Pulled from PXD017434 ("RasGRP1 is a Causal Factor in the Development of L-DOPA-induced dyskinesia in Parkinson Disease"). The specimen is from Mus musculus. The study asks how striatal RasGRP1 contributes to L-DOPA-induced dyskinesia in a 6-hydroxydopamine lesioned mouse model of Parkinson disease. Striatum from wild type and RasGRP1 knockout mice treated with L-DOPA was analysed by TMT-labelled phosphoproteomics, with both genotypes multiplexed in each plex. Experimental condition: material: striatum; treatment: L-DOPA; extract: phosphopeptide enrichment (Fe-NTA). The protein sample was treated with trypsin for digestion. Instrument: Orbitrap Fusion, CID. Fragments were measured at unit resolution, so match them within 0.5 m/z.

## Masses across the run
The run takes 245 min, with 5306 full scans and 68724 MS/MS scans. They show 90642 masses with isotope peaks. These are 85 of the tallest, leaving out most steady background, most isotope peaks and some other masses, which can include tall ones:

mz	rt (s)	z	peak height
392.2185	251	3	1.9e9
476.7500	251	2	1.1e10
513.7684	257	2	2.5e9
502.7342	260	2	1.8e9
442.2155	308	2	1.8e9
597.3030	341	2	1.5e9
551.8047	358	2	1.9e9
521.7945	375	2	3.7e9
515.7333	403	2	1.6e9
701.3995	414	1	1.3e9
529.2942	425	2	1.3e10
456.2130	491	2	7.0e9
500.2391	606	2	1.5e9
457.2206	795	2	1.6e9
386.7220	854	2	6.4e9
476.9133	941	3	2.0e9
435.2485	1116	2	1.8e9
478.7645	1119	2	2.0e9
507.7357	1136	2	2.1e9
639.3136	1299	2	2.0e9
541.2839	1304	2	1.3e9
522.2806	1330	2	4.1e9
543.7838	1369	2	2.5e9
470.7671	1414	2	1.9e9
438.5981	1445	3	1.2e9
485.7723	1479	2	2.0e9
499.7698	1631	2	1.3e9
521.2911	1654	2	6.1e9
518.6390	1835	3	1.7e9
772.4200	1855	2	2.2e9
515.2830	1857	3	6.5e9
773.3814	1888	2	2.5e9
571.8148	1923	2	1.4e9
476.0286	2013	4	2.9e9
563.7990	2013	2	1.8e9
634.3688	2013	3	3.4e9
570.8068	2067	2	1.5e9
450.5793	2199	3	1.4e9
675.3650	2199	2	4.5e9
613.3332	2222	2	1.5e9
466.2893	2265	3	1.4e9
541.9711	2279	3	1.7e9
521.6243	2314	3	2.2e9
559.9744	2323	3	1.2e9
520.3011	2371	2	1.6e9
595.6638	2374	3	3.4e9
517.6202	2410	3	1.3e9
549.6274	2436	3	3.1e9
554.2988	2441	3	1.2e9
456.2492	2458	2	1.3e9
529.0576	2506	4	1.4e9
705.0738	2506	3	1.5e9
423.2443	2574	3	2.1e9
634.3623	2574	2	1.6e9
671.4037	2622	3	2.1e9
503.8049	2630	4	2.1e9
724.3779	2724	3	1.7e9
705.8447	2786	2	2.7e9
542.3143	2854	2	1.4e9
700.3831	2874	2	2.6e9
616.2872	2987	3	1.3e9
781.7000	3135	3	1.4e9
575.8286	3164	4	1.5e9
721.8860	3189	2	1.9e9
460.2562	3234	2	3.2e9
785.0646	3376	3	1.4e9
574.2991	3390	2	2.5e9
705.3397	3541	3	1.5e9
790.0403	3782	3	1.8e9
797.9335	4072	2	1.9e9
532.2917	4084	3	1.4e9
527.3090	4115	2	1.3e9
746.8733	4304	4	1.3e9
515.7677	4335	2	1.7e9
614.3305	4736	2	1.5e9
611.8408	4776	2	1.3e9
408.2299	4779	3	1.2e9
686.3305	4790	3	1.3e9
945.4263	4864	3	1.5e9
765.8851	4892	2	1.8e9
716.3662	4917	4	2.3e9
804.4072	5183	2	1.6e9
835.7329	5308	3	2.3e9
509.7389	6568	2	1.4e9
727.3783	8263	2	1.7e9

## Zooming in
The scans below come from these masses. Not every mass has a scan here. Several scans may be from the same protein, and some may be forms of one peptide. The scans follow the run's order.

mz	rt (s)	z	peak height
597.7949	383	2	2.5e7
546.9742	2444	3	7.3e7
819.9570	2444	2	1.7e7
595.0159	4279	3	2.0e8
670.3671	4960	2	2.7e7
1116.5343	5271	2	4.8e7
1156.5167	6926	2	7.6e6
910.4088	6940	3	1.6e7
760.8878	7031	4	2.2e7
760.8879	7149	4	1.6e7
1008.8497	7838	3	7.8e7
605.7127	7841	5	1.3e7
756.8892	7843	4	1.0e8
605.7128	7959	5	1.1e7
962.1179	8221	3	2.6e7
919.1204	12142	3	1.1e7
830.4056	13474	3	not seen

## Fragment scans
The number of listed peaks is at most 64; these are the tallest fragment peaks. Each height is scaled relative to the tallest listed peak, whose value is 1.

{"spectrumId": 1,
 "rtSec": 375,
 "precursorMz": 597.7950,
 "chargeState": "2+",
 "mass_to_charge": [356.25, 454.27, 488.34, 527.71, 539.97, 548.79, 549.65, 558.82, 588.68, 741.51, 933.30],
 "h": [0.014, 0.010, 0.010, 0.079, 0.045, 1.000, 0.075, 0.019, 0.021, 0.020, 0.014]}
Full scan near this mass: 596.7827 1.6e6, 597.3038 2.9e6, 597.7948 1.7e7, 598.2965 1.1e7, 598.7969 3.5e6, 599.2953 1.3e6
Sequences that fit:
* [+229.1629]-GS[+79.9663]PRPESR: 90%
Protein: Transmembrane protein 245 (Tmem245, B1AZA5)
Assigned peaks: {"b(2)-H3PO4": 356.25, "b(2)": 454.27, "p-H3PO4²⁺": 548.79, "p-H2O²⁺": 588.68}

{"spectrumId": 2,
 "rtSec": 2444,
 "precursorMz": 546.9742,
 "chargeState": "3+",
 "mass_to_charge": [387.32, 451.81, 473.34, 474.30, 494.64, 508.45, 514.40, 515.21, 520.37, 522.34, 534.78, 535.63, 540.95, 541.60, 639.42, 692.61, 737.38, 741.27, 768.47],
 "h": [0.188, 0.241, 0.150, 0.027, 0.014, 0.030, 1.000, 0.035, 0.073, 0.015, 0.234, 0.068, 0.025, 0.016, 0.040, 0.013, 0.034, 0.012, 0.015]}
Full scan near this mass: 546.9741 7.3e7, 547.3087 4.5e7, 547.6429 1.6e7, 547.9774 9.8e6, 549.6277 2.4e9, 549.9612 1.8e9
Sequences that fit:
* [+229.1629]-AK[+229.1629]DEPS[+79.9663]PK[+229.1629]: 90%
Protein: cAMP and cAMP-inhibited cGMP 3',5'-cyclic phosphodiesterase 10A (Pde10a, Q8CA95)
Assigned peaks: {"b(3)²⁺": 387.32, "b(4)²⁺": 451.81, "y(2)": 473.34, "y(2)+i": 474.30, "p-H3PO4³⁺": 514.40, "b(6)-H3PO4²⁺": 534.78, "y(4)-H3PO4": 639.42, "y(4)": 737.38, "y(5)-H3PO4": 768.47}

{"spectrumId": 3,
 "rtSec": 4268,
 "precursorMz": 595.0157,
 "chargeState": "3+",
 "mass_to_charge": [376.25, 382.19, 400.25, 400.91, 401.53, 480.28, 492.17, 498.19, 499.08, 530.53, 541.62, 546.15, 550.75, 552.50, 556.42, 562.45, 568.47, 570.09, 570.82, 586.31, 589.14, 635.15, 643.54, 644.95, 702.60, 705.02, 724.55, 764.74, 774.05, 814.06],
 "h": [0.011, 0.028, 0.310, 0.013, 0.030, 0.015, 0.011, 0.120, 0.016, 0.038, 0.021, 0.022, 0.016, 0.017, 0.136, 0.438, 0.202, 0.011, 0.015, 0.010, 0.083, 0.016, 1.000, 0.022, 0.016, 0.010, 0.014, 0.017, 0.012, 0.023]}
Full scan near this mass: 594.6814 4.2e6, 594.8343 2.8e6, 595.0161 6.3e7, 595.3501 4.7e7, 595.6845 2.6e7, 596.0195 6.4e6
Sequences that fit:
* [+229.1629]-ST[+79.9663]PEK[+229.1629]LNVK[+229.1629]: 70%
* [+229.1629]-S[+79.9663]TPEK[+229.1629]LNVK[+229.1629]: 25%
Localization is not certain.
Protein: cAMP and cAMP-inhibited cGMP 3',5'-cyclic phosphodiesterase 10A (Pde10a, Q8CA95)
Assigned peaks (top candidate): {"b(2)-H3PO4": 400.25, "b(2)": 498.19, "b(2)+i": 499.08, "y(5)²⁺": 530.53, "b(5)²⁺": 541.62, "p-H3PO4³⁺": 562.45, "y(7)²⁺": 643.54}

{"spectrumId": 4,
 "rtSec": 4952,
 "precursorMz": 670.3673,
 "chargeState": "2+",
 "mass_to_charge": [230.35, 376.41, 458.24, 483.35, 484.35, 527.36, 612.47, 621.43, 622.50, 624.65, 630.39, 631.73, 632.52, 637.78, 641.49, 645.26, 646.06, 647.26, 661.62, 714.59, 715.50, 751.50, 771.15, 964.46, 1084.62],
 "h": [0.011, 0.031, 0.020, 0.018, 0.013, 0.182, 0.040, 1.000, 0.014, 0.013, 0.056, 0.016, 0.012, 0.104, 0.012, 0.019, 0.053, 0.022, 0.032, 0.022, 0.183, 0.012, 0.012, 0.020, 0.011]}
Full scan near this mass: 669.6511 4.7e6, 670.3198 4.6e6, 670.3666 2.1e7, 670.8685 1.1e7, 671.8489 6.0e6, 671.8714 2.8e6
Sequences that fit:
* [+229.1629]-VES[+79.9663]PLEK[+229.1629]: 55%
* [+229.1629]-EVS[+79.9663]PEIK[+229.1629]: 45%
The fragments do not clearly separate these candidates.
Protein: Phospholipid phosphatase-related protein type 5 (Plppr5, Q8BJ52), if the peptide is right
Assigned peaks (top candidate): {"y(1)": 376.41, "b(2)": 458.24, "b(3)-H3PO4": 527.36, "p-H3PO4²⁺": 621.43, "p-H2O²⁺": 661.62, "y(4)": 715.50, "b(6)": 964.46}

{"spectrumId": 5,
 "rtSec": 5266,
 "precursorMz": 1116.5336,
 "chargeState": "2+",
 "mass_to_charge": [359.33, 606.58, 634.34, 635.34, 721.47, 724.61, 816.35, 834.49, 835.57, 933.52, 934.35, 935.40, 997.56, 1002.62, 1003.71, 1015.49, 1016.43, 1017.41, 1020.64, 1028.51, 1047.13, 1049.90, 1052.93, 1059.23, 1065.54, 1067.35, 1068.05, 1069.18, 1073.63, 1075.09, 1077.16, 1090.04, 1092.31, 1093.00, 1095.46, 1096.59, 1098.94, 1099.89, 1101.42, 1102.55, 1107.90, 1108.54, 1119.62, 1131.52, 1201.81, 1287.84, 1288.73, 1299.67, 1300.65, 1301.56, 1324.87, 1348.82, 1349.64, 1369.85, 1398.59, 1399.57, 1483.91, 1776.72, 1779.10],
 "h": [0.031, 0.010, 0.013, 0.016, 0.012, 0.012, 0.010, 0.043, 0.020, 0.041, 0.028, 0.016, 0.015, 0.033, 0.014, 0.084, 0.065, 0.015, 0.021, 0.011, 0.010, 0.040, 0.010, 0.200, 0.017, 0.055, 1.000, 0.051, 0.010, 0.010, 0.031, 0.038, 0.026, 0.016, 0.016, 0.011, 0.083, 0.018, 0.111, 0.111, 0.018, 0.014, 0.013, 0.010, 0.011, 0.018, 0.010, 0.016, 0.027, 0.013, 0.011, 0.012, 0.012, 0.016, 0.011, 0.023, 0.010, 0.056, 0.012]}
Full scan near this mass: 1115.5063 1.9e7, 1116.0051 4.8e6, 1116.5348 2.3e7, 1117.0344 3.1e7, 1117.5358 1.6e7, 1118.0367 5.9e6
Sequences that fit:
* [+229.1629]-TSSESIVSVPASSTSGS[+79.9663]PSR: 55%
* [+229.1629]-TSSESIVSVPASS[+79.9663]TSGSPSR: 10%
* [+229.1629]-TSSESIVSVPASSTS[+79.9663]GSPSR: 10%
* [+229.1629]-TSSESIVSVPAS[+79.9663]STSGSPSR: 5%
Localization is not certain.
Protein: Isoform 4 of Actin-binding LIM protein 2 (Ablim2, Q8BL65-4) (or a close relative), if the peptide is right
Assigned peaks (top candidate): {"y(3)": 359.33, "b(6)": 834.49, "b(6)+i": 835.57, "b(7)": 933.52, "b(7)+i": 934.35, "b(8)-H2O": 1002.62, "b(8)-H2O+i": 1003.71, "y(11)-H3PO4": 1015.49, "b(8)": 1020.64, "y(14)-H3PO4": 1300.65, "y(14)-H3PO4+i": 1301.56}

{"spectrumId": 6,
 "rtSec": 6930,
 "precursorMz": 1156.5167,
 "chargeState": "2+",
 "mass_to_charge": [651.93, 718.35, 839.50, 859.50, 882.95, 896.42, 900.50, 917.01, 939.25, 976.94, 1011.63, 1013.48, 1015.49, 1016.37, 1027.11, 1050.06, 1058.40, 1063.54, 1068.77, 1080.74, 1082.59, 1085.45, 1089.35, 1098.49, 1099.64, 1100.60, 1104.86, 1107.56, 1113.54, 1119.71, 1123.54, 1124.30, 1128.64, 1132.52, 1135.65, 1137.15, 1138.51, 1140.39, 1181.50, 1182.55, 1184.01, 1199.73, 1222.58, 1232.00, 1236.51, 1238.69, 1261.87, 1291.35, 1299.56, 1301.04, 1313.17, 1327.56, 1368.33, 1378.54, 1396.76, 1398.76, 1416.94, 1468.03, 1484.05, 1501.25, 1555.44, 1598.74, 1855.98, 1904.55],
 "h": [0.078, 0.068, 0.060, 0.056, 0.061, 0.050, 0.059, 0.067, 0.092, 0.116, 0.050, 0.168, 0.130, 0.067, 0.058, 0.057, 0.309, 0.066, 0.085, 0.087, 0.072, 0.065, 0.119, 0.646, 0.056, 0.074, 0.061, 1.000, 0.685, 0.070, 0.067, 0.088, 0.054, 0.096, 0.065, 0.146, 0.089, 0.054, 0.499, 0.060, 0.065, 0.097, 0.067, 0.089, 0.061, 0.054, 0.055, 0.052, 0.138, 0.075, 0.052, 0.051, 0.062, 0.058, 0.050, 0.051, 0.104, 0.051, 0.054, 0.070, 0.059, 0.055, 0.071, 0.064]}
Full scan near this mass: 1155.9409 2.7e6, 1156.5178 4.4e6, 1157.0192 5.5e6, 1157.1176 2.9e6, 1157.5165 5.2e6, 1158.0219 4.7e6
Sequences that fit:
* [+229.1629]-TS[+79.9663]SESIVSVPASSTSGS[+79.9663]PSR: 20%
* [+229.1629]-TSS[+79.9663]ESIVSVPASSTSGS[+79.9663]PSR: 15%
* [+229.1629]-T[+79.9663]SSESIVSVPASSTSGS[+79.9663]PSR: 10%
Localization is not certain.
Protein: Isoform 4 of Actin-binding LIM protein 2 (Ablim2, Q8BL65-4) (or a close relative), if the peptide is right
Assigned peaks (top candidate): {"b(6)-H2O": 896.42, "b(7)": 1013.48, "y(11)-H3PO4": 1015.49, "b(8)-H2O": 1082.59, "b(8)": 1100.60, "p-H3PO4²⁺": 1107.56, "y(11)": 1113.54, "b(9)-H2O": 1181.50, "b(9)-H2O+i": 1182.55, "b(9)": 1199.73, "y(13)": 1299.56, "y(14)": 1398.76, "y(16)": 1598.74, "b(17)-H3PO4": 1855.98}

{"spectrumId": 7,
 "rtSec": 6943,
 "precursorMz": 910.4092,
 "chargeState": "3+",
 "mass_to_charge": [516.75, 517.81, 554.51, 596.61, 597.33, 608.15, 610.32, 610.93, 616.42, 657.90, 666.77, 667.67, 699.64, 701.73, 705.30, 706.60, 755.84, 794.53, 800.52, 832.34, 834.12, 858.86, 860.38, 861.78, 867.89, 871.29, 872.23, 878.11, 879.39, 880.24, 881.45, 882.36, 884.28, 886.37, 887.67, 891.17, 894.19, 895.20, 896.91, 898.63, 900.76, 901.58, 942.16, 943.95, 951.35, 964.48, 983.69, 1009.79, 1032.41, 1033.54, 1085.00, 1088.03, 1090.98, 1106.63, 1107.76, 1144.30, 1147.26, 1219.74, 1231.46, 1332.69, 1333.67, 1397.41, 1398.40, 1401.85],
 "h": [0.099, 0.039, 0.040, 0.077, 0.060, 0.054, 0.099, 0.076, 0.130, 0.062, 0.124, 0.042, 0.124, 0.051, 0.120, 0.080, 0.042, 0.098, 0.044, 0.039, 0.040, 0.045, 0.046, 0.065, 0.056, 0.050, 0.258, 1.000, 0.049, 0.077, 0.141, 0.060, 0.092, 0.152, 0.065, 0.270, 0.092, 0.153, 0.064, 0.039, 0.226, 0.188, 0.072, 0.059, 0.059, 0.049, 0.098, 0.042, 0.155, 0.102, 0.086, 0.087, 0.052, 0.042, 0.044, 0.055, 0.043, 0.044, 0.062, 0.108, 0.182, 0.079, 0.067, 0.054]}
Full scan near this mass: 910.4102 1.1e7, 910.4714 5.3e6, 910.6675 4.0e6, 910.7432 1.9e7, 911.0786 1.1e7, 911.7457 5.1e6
Sequences that fit:
* [+229.1629]-QSYGESPQLLS[+79.9663]PTPTEGDQDDR: 60%
* [+229.1629]-QSYGESPQLLSPT[+79.9663]PTEGDQDDR: 40%
Localization is not certain.
Protein: Isoform 4 of Actin-binding LIM protein 2 (Ablim2, Q8BL65-4) (or a close relative)
Assigned peaks (top candidate): {"y(9)²⁺": 516.75, "b(9)²⁺": 610.32, "y(12)²⁺": 699.64, "y(6)": 705.30, "y(13)²⁺": 755.84, "b(5)": 794.53, "b(13)-H3PO4²⁺": 800.52, "p-H3PO4³⁺": 878.11, "b(6)": 881.45, "b(6)+i": 882.36, "y(9)": 1032.41, "y(9)+i": 1033.54, "b(8)": 1106.63, "b(9)": 1219.74, "b(10)": 1332.69}

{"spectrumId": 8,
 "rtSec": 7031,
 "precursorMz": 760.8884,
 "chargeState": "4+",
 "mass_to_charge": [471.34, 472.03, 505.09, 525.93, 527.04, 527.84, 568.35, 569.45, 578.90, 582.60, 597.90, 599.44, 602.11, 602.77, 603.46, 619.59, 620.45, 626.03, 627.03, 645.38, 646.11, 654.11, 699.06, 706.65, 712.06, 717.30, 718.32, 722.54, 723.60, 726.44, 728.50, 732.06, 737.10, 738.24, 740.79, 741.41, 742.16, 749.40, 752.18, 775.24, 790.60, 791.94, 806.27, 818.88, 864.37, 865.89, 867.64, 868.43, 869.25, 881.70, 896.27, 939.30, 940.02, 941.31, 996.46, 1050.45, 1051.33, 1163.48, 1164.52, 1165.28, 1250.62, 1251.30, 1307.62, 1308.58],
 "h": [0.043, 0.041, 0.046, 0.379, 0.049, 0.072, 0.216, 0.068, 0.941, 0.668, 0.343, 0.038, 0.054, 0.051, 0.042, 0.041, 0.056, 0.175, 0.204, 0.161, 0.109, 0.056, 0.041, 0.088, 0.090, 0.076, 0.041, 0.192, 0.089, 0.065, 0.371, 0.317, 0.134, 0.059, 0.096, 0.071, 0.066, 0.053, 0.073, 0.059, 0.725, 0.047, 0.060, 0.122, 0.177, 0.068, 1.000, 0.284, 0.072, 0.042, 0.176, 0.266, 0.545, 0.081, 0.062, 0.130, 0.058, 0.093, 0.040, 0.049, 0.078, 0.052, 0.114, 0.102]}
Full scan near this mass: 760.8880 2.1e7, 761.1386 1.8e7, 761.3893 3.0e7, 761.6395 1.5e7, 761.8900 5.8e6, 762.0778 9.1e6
Sequences that fit:
* [+229.1629]-GEETAM[+15.9949]WISGPGPAPSK[+229.1629]ST[+79.9663]PEK[+229.1629]: 60%
* [+229.1629]-GEETAM[+15.9949]WISGPGPAPS[+79.9663]K[+229.1629]STPEK[+229.1629]: 20%
* [+229.1629]-GEETAM[+15.9949]WISGPGPAPSK[+229.1629]S[+79.9663]TPEK[+229.1629]: 20%
Localization is not certain.
Protein: cAMP and cAMP-inhibited cGMP 3',5'-cyclic phosphodiesterase 10A (Pde10a, Q8CA95)
Assigned peaks (top candidate): {"b(7)²⁺": 525.93, "y(12)³⁺": 578.90, "y(13)³⁺": 597.90, "b(9)²⁺": 626.03, "y(14)³⁺": 627.03, "b(4)": 646.11, "y(8)²⁺": 706.65, "b(5)": 717.30, "b(5)+i": 718.32, "b(12)-H2O²⁺": 722.54, "y(10)-H3PO4²⁺": 741.41, "y(10)²⁺": 790.60, "y(11)²⁺": 818.88, "b(6)": 864.37, "y(12)²⁺": 867.64, "y(13)²⁺": 896.27, "y(14)²⁺": 939.30, "b(7)": 1050.45, "b(7)+i": 1051.33, "b(8)": 1163.48, "b(8)+i": 1164.52, "b(9)": 1250.62, "b(10)": 1307.62, "b(10)+i": 1308.58}

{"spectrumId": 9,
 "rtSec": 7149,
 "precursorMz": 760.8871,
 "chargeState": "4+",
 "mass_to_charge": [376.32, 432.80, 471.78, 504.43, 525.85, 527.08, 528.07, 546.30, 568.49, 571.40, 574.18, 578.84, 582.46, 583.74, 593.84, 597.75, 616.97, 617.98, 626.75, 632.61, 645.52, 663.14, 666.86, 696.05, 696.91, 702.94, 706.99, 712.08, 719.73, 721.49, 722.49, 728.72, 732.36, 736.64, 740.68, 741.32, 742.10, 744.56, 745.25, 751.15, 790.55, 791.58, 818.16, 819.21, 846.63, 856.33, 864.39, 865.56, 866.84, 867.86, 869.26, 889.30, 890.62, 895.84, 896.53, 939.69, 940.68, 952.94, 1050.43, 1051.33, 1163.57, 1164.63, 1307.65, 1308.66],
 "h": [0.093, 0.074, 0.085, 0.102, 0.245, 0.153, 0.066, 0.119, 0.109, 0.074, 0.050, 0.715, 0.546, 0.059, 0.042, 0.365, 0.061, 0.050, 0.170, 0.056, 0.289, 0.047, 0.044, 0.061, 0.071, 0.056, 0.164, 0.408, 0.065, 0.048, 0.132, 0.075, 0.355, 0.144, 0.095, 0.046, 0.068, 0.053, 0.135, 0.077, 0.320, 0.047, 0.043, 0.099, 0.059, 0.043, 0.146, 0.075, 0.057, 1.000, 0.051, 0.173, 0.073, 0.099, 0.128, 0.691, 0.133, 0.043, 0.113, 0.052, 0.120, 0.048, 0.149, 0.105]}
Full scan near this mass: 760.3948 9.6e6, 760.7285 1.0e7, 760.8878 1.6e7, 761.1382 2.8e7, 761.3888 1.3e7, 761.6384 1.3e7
Sequences that fit:
* [+229.1629]-GEETAM[+15.9949]WISGPGPAPSK[+229.1629]ST[+79.9663]PEK[+229.1629]: 45%
* [+229.1629]-GEETAM[+15.9949]WISGPGPAPS[+79.9663]K[+229.1629]STPEK[+229.1629]: 30%
* [+229.1629]-GEETAM[+15.9949]WISGPGPAPSK[+229.1629]S[+79.9663]TPEK[+229.1629]: 10%
Localization is not certain.
Protein: cAMP and cAMP-inhibited cGMP 3',5'-cyclic phosphodiesterase 10A (Pde10a, Q8CA95)
Assigned peaks (top candidate): {"y(1)": 376.32, "b(7)²⁺": 525.85, "y(11)³⁺ or y(12)-H3PO4³⁺": 546.30, "y(12)³⁺": 578.84, "b(8)²⁺": 582.46, "y(13)³⁺": 597.75, "y(14)³⁺": 626.75, "b(11)²⁺": 702.94, "b(12)-H2O²⁺": 722.49, "p-H3PO4⁴⁺": 736.64, "y(10)²⁺": 790.55, "y(11)²⁺": 819.21, "b(6)": 864.39, "b(6)+i": 865.56, "y(12)²⁺": 867.86, "y(14)-H3PO4²⁺": 890.62, "y(13)²⁺": 895.84, "y(14)²⁺": 939.69, "b(7)": 1050.43, "b(7)+i": 1051.33, "b(8)": 1163.57, "b(8)+i": 1164.63, "b(10)": 1307.65, "b(10)+i": 1308.66}

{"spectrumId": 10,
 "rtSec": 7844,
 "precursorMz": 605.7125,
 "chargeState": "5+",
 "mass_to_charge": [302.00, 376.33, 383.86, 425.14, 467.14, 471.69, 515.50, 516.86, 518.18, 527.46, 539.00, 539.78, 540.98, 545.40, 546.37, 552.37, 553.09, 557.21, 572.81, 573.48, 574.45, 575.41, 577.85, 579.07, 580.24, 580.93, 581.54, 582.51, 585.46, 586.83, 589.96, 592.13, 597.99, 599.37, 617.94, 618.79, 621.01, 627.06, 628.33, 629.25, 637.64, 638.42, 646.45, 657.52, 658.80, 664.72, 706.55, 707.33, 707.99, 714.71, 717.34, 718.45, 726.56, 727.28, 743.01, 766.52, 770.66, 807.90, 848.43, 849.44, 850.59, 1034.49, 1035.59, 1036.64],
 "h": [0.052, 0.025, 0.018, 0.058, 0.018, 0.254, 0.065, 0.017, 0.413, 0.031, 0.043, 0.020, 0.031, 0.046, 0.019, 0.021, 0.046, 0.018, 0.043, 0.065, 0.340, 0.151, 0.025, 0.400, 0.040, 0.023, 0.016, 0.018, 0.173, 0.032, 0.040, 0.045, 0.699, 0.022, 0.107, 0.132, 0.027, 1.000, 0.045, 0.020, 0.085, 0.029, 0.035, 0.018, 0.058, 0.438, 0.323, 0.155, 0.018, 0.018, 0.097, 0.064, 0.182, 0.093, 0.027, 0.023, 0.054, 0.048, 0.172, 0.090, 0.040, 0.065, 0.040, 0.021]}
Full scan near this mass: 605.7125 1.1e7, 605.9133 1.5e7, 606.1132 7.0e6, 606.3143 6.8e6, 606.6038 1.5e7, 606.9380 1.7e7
Sequences that fit:
* [+229.1629]-GEETAMWISGPGPAPSK[+229.1629]ST[+79.9663]PEK[+229.1629]: 60%
* [+229.1629]-GEETAMWISGPGPAPSK[+229.1629]S[+79.9663]TPEK[+229.1629]: 20%
* [+229.1629]-GEETAMWISGPGPAPS[+79.9663]K[+229.1629]STPEK[+229.1629]: 15%
Localization is not certain.
Protein: cAMP and cAMP-inhibited cGMP 3',5'-cyclic phosphodiesterase 10A (Pde10a, Q8CA95)
Assigned peaks (top candidate): {"y(1)": 376.33, "b(3)": 545.40, "b(3)+i": 546.37, "b(8)²⁺": 574.45, "y(12)³⁺": 579.07, "y(13)³⁺": 597.99, "b(9)²⁺": 617.94, "y(14)³⁺": 627.06, "b(4)-H2O": 628.33, "b(4)-H2O+i": 629.25, "y(15)³⁺": 664.72, "y(8)²⁺": 706.55, "b(5)": 717.34, "y(16)³⁺": 726.56, "b(6)": 848.43, "b(6)+i": 849.44, "b(7)": 1034.49, "b(7)+i": 1035.59}

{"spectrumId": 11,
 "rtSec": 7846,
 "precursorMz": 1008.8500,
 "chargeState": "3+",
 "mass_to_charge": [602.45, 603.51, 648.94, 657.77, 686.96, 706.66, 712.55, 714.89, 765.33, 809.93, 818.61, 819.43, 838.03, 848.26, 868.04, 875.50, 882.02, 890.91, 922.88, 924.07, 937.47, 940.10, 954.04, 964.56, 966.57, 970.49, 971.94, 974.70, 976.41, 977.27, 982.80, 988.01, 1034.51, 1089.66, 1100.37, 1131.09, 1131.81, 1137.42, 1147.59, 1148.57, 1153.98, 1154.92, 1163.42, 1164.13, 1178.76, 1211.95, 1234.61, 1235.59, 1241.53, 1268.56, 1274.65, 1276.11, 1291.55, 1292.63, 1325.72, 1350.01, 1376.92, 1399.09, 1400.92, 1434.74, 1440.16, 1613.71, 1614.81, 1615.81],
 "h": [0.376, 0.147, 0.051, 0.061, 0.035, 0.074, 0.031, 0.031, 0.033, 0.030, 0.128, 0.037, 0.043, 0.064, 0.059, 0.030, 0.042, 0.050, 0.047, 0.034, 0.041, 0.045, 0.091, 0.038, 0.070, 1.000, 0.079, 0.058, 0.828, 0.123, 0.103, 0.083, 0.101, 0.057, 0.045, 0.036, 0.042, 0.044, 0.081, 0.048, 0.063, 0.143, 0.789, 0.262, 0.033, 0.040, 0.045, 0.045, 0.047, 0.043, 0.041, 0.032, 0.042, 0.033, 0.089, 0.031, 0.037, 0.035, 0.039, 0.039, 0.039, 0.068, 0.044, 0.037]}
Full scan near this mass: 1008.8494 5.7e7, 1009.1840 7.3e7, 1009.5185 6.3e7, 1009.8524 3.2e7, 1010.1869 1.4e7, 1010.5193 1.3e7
Sequences that fit:
* [+229.1629]-GEETAMWISGPGPAPSK[+229.1629]ST[+79.9663]PEK[+229.1629]: 85%
* [+229.1629]-GEETAMWISGPGPAPSK[+229.1629]S[+79.9663]TPEK[+229.1629]: 10%
Localization is not certain.
Protein: cAMP and cAMP-inhibited cGMP 3',5'-cyclic phosphodiesterase 10A (Pde10a, Q8CA95)
Assigned peaks (top candidate): {"y(3)": 602.45, "y(3)+i": 603.51, "y(12)-H3PO4²⁺": 818.61, "p-H3PO4³⁺": 976.41, "b(7)": 1034.51, "b(8)": 1147.59, "b(8)+i": 1148.57, "y(17)²⁺": 1154.92, "b(19)-H3PO4²⁺": 1163.42, "b(9)": 1234.61, "b(21)-H3PO4²⁺": 1276.11, "b(10)": 1291.55, "b(10)+i": 1292.63, "b(14)": 1613.71, "b(14)+i": 1614.81}

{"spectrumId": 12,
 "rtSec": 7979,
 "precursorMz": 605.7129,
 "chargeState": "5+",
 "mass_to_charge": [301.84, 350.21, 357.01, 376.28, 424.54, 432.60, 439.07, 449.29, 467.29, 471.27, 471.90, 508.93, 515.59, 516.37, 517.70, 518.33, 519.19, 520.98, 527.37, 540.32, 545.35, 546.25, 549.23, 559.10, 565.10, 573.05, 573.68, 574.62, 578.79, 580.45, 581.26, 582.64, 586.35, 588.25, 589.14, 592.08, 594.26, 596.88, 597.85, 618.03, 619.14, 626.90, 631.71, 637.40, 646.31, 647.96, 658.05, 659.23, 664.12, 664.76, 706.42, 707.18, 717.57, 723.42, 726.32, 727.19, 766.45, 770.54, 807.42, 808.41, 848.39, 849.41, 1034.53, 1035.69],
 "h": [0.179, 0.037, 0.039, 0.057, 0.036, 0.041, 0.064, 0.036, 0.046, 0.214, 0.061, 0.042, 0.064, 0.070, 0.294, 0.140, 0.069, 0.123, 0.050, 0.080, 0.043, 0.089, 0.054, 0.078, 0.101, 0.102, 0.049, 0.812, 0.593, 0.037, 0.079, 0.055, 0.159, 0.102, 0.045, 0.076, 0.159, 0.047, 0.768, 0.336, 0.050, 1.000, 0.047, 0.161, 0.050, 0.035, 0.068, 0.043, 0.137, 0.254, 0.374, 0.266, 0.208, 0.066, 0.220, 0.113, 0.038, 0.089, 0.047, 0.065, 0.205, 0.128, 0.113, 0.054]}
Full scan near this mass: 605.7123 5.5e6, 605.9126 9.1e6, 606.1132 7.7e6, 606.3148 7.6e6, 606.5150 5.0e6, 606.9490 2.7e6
Sequences that fit:
* [+229.1629]-GEETAMWISGPGPAPSK[+229.1629]ST[+79.9663]PEK[+229.1629]: 75%
* [+229.1629]-GEETAMWISGPGPAPSK[+229.1629]S[+79.9663]TPEK[+229.1629]: 20%
* [+229.1629]-GEETAMWISGPGPAPS[+79.9663]K[+229.1629]STPEK[+229.1629]: 5%
Localization is not certain.
Protein: cAMP and cAMP-inhibited cGMP 3',5'-cyclic phosphodiesterase 10A (Pde10a, Q8CA95)
Assigned peaks (top candidate): {"y(3)²⁺": 301.84, "y(1)": 376.28, "b(3)-H2O": 527.37, "b(3)": 545.35, "b(8)²⁺": 574.62, "y(12)³⁺": 578.79, "p-H3PO4⁵⁺": 586.35, "y(13)³⁺": 597.85, "b(9)²⁺": 618.03, "y(14)³⁺": 626.90, "b(4)": 646.31, "y(15)³⁺": 664.76, "y(8)²⁺": 706.42, "b(5)": 717.57, "b(12)²⁺": 723.42, "b(14)²⁺": 807.42, "b(6)": 848.39, "b(6)+i": 849.41, "b(7)": 1034.53, "b(7)+i": 1035.69}

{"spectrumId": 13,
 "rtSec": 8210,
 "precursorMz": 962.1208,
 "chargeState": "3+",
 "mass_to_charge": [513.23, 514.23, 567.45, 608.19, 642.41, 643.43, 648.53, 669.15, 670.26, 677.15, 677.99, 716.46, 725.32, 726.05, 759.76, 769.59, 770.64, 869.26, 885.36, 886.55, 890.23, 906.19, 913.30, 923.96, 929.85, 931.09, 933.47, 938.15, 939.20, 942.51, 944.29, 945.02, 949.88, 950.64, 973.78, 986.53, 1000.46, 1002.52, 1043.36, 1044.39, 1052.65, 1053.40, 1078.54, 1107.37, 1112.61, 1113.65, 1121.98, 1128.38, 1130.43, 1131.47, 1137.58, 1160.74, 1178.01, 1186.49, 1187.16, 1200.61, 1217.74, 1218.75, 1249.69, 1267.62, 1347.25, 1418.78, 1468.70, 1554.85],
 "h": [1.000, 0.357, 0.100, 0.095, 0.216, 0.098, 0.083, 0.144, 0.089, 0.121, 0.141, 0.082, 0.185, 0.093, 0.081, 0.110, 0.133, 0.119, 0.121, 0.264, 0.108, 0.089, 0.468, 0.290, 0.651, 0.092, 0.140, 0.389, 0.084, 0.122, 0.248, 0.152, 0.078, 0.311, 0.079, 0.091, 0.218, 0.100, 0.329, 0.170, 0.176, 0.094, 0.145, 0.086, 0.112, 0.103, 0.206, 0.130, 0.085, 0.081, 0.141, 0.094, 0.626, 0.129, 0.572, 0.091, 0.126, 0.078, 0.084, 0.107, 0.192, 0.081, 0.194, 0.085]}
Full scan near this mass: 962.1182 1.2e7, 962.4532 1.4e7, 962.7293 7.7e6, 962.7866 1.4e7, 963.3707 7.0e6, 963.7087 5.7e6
Sequences that fit:
* [+229.1629]-TNS[+79.9663]PDLDSQSLSLSSGTDQEPLQR: 90%
* [+229.1629]-T[+79.9663]NSPDLDSQSLSLSSGTDQEPLQR: 10%
Localization is not certain.
Protein: Isoform 4 of Actin-binding LIM protein 2 (Ablim2, Q8BL65-4) (or a close relative)
Assigned peaks (top candidate): {"y(4)": 513.23, "y(4)+i": 514.23, "y(5)": 642.41, "y(5)+i": 643.43, "y(6)": 770.64, "y(7)": 885.36, "p-H3PO4³⁺": 929.85, "b(16)²⁺": 949.88, "y(8)": 986.53, "b(17)²⁺": 1000.46, "y(9)": 1043.36, "y(9)+i": 1044.39, "y(10)-H2O": 1112.61, "b(19)²⁺": 1121.98, "y(10)": 1130.43, "b(20)²⁺ or b(21)-H3PO4²⁺": 1186.49, "y(11)-NH3": 1200.61, "y(11)": 1217.74, "y(11)+i": 1218.75, "b(9)": 1267.62, "b(12)": 1554.85}

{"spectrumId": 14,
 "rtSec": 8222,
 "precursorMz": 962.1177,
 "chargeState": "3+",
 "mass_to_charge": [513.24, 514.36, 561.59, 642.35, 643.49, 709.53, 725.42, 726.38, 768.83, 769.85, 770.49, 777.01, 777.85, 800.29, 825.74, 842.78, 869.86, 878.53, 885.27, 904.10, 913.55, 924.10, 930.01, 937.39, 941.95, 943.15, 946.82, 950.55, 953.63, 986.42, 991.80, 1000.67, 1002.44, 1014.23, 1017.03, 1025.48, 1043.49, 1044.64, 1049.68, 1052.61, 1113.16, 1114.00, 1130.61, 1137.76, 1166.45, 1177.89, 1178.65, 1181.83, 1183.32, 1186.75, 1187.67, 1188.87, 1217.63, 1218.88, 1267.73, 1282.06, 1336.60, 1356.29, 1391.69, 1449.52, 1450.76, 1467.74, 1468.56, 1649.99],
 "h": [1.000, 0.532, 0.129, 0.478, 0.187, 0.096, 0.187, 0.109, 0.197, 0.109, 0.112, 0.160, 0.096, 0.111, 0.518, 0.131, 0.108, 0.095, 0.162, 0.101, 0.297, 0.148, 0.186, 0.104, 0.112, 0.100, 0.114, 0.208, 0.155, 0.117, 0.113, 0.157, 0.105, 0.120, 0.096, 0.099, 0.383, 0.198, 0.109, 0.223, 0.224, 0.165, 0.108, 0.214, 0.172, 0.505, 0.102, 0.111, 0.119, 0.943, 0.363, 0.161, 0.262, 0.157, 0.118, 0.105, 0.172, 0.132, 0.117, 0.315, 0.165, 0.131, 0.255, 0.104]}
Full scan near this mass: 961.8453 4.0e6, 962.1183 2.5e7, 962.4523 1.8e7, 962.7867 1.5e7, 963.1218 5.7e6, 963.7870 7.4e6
The same precursor as scan 13 and at about the same time. Recurring here: that scan's y(4), y(5), y(6), y(7), y(8), y(9), y(10) and y(11).
Sequences that fit:
* [+229.1629]-TNS[+79.9663]PDLDSQSLSLSSGTDQEPLQR: 90%
* [+229.1629]-T[+79.9663]NSPDLDSQSLSLSSGTDQEPLQR: 10%
Localization is not certain.
Protein: Isoform 4 of Actin-binding LIM protein 2 (Ablim2, Q8BL65-4) (or a close relative)
Assigned peaks (top candidate): {"y(4)": 513.24, "y(5)": 642.35, "y(5)+i": 643.49, "y(13)²⁺": 709.53, "b(12)-H2O²⁺": 768.83, "y(6)": 770.49, "b(13)-H2O²⁺": 825.74, "y(7)": 885.27, "b(6)": 937.39, "y(8)": 986.42, "b(17)²⁺": 1000.67, "y(9)-H2O": 1025.48, "y(9)": 1043.49, "y(9)+i": 1044.64, "b(7)": 1052.61, "b(19)-H2O²⁺": 1113.16, "y(10)": 1130.61, "b(20)-H2O²⁺": 1177.89, "b(20)²⁺": 1186.75, "y(11)": 1217.63, "b(9)": 1267.73, "b(10)-H2O": 1336.60, "b(11)-H2O": 1449.52, "b(11)": 1467.74}

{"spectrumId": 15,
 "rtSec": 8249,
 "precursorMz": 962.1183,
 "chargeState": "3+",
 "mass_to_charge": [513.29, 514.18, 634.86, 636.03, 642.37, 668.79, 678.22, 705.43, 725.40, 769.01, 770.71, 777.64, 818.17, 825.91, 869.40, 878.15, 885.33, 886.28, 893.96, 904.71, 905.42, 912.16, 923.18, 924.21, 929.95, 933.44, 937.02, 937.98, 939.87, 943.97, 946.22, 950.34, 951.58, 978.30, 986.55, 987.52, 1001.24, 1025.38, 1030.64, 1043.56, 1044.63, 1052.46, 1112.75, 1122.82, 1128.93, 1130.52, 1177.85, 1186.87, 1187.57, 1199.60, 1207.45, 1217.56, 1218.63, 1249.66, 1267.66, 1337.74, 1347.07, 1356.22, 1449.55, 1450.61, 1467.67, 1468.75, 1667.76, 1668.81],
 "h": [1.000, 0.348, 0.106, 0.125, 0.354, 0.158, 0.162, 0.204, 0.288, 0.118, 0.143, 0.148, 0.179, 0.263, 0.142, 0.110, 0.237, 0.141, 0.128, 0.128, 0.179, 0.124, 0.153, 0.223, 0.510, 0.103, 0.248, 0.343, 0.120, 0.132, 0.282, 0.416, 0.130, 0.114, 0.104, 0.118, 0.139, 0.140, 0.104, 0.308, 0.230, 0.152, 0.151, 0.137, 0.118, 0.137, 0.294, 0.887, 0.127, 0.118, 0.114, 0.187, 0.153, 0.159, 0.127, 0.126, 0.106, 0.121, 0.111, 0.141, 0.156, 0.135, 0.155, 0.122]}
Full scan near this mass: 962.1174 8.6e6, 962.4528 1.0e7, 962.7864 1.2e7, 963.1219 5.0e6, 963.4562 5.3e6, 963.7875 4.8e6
Same precursor as scan 14 and at about the same time. The peaks in common include scan 14's b(20)²⁺, y(4), y(5), y(7), y(8), y(9), y(10) and y(11).
Sequences that fit:
* [+229.1629]-TNS[+79.9663]PDLDSQSLSLSSGTDQEPLQR: 85%
* [+229.1629]-T[+79.9663]NSPDLDSQSLSLSSGTDQEPLQR: 10%
Localization is not certain.
Protein: Isoform 4 of Actin-binding LIM protein 2 (Ablim2, Q8BL65-4) (or a close relative)
Assigned peaks (top candidate): {"y(4)": 513.29, "y(4)+i": 514.18, "y(5)": 642.37, "b(12)-H2O²⁺": 769.01, "b(14)²⁺": 878.15, "y(7)": 885.33, "y(7)+i": 886.28, "p-H3PO4³⁺": 929.95, "b(16)²⁺": 950.34, "y(8)": 986.55, "y(9)": 1043.56, "y(9)+i": 1044.63, "b(7)": 1052.46, "y(10)": 1130.52, "b(20)²⁺": 1186.87, "y(11)": 1217.56, "y(11)+i": 1218.63, "b(9)": 1267.66, "b(11)-H2O": 1449.55, "b(11)-NH3": 1450.61, "b(11)": 1467.67, "b(11)+i": 1468.75, "b(13)": 1667.76, "b(13)+i": 1668.81}

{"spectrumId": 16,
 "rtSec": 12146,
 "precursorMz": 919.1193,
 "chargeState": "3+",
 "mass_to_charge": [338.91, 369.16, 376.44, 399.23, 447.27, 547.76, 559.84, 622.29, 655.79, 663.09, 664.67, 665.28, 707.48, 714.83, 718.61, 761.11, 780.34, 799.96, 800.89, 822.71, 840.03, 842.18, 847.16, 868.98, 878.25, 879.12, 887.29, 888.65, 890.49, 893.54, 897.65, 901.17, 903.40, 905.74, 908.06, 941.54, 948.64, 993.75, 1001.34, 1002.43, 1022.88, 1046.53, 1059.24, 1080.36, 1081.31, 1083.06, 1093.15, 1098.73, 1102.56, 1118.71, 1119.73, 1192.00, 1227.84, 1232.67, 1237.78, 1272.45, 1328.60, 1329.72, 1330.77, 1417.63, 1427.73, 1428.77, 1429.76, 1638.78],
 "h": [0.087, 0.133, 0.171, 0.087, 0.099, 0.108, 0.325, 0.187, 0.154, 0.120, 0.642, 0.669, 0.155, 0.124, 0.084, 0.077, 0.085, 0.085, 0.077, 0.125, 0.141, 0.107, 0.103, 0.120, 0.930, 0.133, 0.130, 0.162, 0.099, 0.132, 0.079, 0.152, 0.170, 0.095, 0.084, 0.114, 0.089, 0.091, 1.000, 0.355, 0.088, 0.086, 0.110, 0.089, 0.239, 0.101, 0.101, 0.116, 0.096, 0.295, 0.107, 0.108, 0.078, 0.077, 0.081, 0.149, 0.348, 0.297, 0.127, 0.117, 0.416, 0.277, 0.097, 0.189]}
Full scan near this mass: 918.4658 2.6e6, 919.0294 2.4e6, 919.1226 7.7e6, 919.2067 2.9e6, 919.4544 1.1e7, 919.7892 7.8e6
Sequences that fit:
* [+229.1629]-QSS[+79.9663]FEIPDDVPLPAGWEMAK[+229.1629]: 50%
* [+229.1629]-QS[+79.9663]SFEIPDDVPLPAGWEMAK[+229.1629]: 45%
Localization is not certain.
Protein: Transcriptional coactivator YAP1 (Yap1, P46938)
Assigned peaks (top candidate): {"y(1)": 376.44, "y(2) or y(5)²⁺": 447.27, "y(8)²⁺": 559.84, "y(10)²⁺": 665.28, "y(4)": 707.48, "y(14)²⁺": 878.25, "y(5)": 893.54, "b(14)²⁺ or b(6)-H3PO4": 903.40, "b(6)": 1001.34, "b(6)+i": 1002.43, "b(7)": 1098.73, "y(8)": 1118.71, "y(8)+i": 1119.73, "b(9)": 1328.60, "b(10) or y(11)": 1427.73}

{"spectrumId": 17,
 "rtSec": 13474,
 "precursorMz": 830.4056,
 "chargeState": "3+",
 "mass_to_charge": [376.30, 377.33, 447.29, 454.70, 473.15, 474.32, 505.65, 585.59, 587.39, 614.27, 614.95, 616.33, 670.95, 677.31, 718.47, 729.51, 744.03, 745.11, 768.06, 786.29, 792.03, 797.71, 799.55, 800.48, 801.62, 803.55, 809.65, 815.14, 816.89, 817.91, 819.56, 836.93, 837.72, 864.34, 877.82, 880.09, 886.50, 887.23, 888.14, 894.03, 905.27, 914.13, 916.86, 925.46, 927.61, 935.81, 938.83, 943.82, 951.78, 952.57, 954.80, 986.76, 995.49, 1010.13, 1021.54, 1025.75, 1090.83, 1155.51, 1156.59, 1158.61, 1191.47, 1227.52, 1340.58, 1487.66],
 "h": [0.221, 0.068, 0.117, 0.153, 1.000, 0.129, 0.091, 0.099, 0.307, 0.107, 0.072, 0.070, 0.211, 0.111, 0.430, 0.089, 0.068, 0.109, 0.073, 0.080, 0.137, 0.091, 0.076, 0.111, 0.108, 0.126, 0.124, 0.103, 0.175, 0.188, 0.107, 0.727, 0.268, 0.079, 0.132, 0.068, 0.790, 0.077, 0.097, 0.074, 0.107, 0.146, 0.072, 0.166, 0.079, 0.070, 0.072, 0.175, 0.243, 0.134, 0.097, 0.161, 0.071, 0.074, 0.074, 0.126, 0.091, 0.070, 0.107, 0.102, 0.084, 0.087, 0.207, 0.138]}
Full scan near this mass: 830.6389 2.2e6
Sequences that fit:
* [+229.1629]-GDS[+79.9663]ETDLEALFNAVMNPK[+229.1629]: 65%
* [+229.1629]-GDSET[+79.9663]DLEALFNAVMNPK[+229.1629]: 35%
Localization is not certain.
Protein: Transcriptional coactivator YAP1 (Yap1, P46938)
Assigned peaks (top candidate): {"y(1)": 376.30, "y(1)+i": 377.33, "y(2)": 473.15, "y(2)+i": 474.32, "y(3)": 587.39, "b(9)²⁺": 614.27, "b(10)²⁺": 670.95, "y(4)": 718.47, "y(5)-H2O": 799.55, "y(5)-NH3": 800.48, "b(13)²⁺": 836.93, "b(14)²⁺": 886.50, "y(16)-H3PO4²⁺": 995.49, "b(8)": 1156.59, "b(9)": 1227.52, "b(10)": 1340.58, "b(11)": 1487.66}

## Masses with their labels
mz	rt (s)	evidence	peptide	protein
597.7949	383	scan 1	[+229.1629]-GS[+79.9663]PRPESR	Tmem245
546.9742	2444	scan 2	[+229.1629]-AK[+229.1629]DEPS[+79.9663]PK[+229.1629]	Pde10a
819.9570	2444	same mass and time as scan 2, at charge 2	[+229.1629]-AK[+229.1629]DEPS[+79.9663]PK[+229.1629]	Pde10a
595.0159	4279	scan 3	[+229.1629]-ST[+79.9663]PEK[+229.1629]LNVK[+229.1629] (site uncertain)	Pde10a
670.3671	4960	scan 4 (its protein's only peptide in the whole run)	[+229.1629]-VES[+79.9663]PLEK[+229.1629] (uncertain)	Plppr5, if the peptide is right (rests on one peptide)
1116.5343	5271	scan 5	[+229.1629]-TSSESIVSVPASSTSGS[+79.9663]PSR (uncertain)	Ablim2 (or a close relative), if the peptide is right
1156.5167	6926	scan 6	[+229.1629]-TS[+79.9663]SESIVSVPASSTSGS[+79.9663]PSR (only a guess)	Ablim2 (or a close relative), if the peptide is right
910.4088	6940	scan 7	[+229.1629]-QSYGESPQLLS[+79.9663]PTPTEGDQDDR (site uncertain)	Ablim2 (or a close relative)
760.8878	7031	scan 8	[+229.1629]-GEETAM[+15.9949]WISGPGPAPSK[+229.1629]ST[+79.9663]PEK[+229.1629] (site uncertain)	Pde10a
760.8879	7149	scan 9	[+229.1629]-GEETAM[+15.9949]WISGPGPAPSK[+229.1629]ST[+79.9663]PEK[+229.1629] (site uncertain)	Pde10a
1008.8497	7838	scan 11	[+229.1629]-GEETAMWISGPGPAPSK[+229.1629]ST[+79.9663]PEK[+229.1629] (site uncertain)	Pde10a
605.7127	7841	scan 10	[+229.1629]-GEETAMWISGPGPAPSK[+229.1629]ST[+79.9663]PEK[+229.1629] (site uncertain)	Pde10a
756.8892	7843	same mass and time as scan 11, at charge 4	[+229.1629]-GEETAMWISGPGPAPSK[+229.1629]ST[+79.9663]PEK[+229.1629] (site uncertain)	Pde10a
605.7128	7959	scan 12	[+229.1629]-GEETAMWISGPGPAPSK[+229.1629]ST[+79.9663]PEK[+229.1629] (site uncertain)	Pde10a
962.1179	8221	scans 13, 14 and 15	[+229.1629]-TNS[+79.9663]PDLDSQSLSLSSGTDQEPLQR (site uncertain)	Ablim2 (or a close relative)
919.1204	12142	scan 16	[+229.1629]-QSS[+79.9663]FEIPDDVPLPAGWEMAK[+229.1629] (site uncertain)	Yap1
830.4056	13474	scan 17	[+229.1629]-GDS[+79.9663]ETDLEALFNAVMNPK[+229.1629] (site uncertain)	Yap1

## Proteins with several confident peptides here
- Scans 2, 3, 8, 9, 10, 11 and 12: 3 peptides of cAMP and cAMP-inhibited cGMP 3',5'-cyclic phosphodiesterase 10A (Pde10a, Q8CA95). These scans cover residues 58-65 and 762-787 of its 790 residues.
- Scans 7, 13, 14 and 15: 2 peptides of Isoform 4 of Actin-binding LIM protein 2 (Ablim2, Q8BL65-4). These scans cover residues 346-367 and 519-542 of its 617 residues. Each could also come from a close relative. Scans 5 and 6 may belong here too.
- Scans 16 and 17: 2 peptides of Transcriptional coactivator YAP1 (Yap1, P46938). These scans cover residues 44-61 and 147-166 of its 488 residues.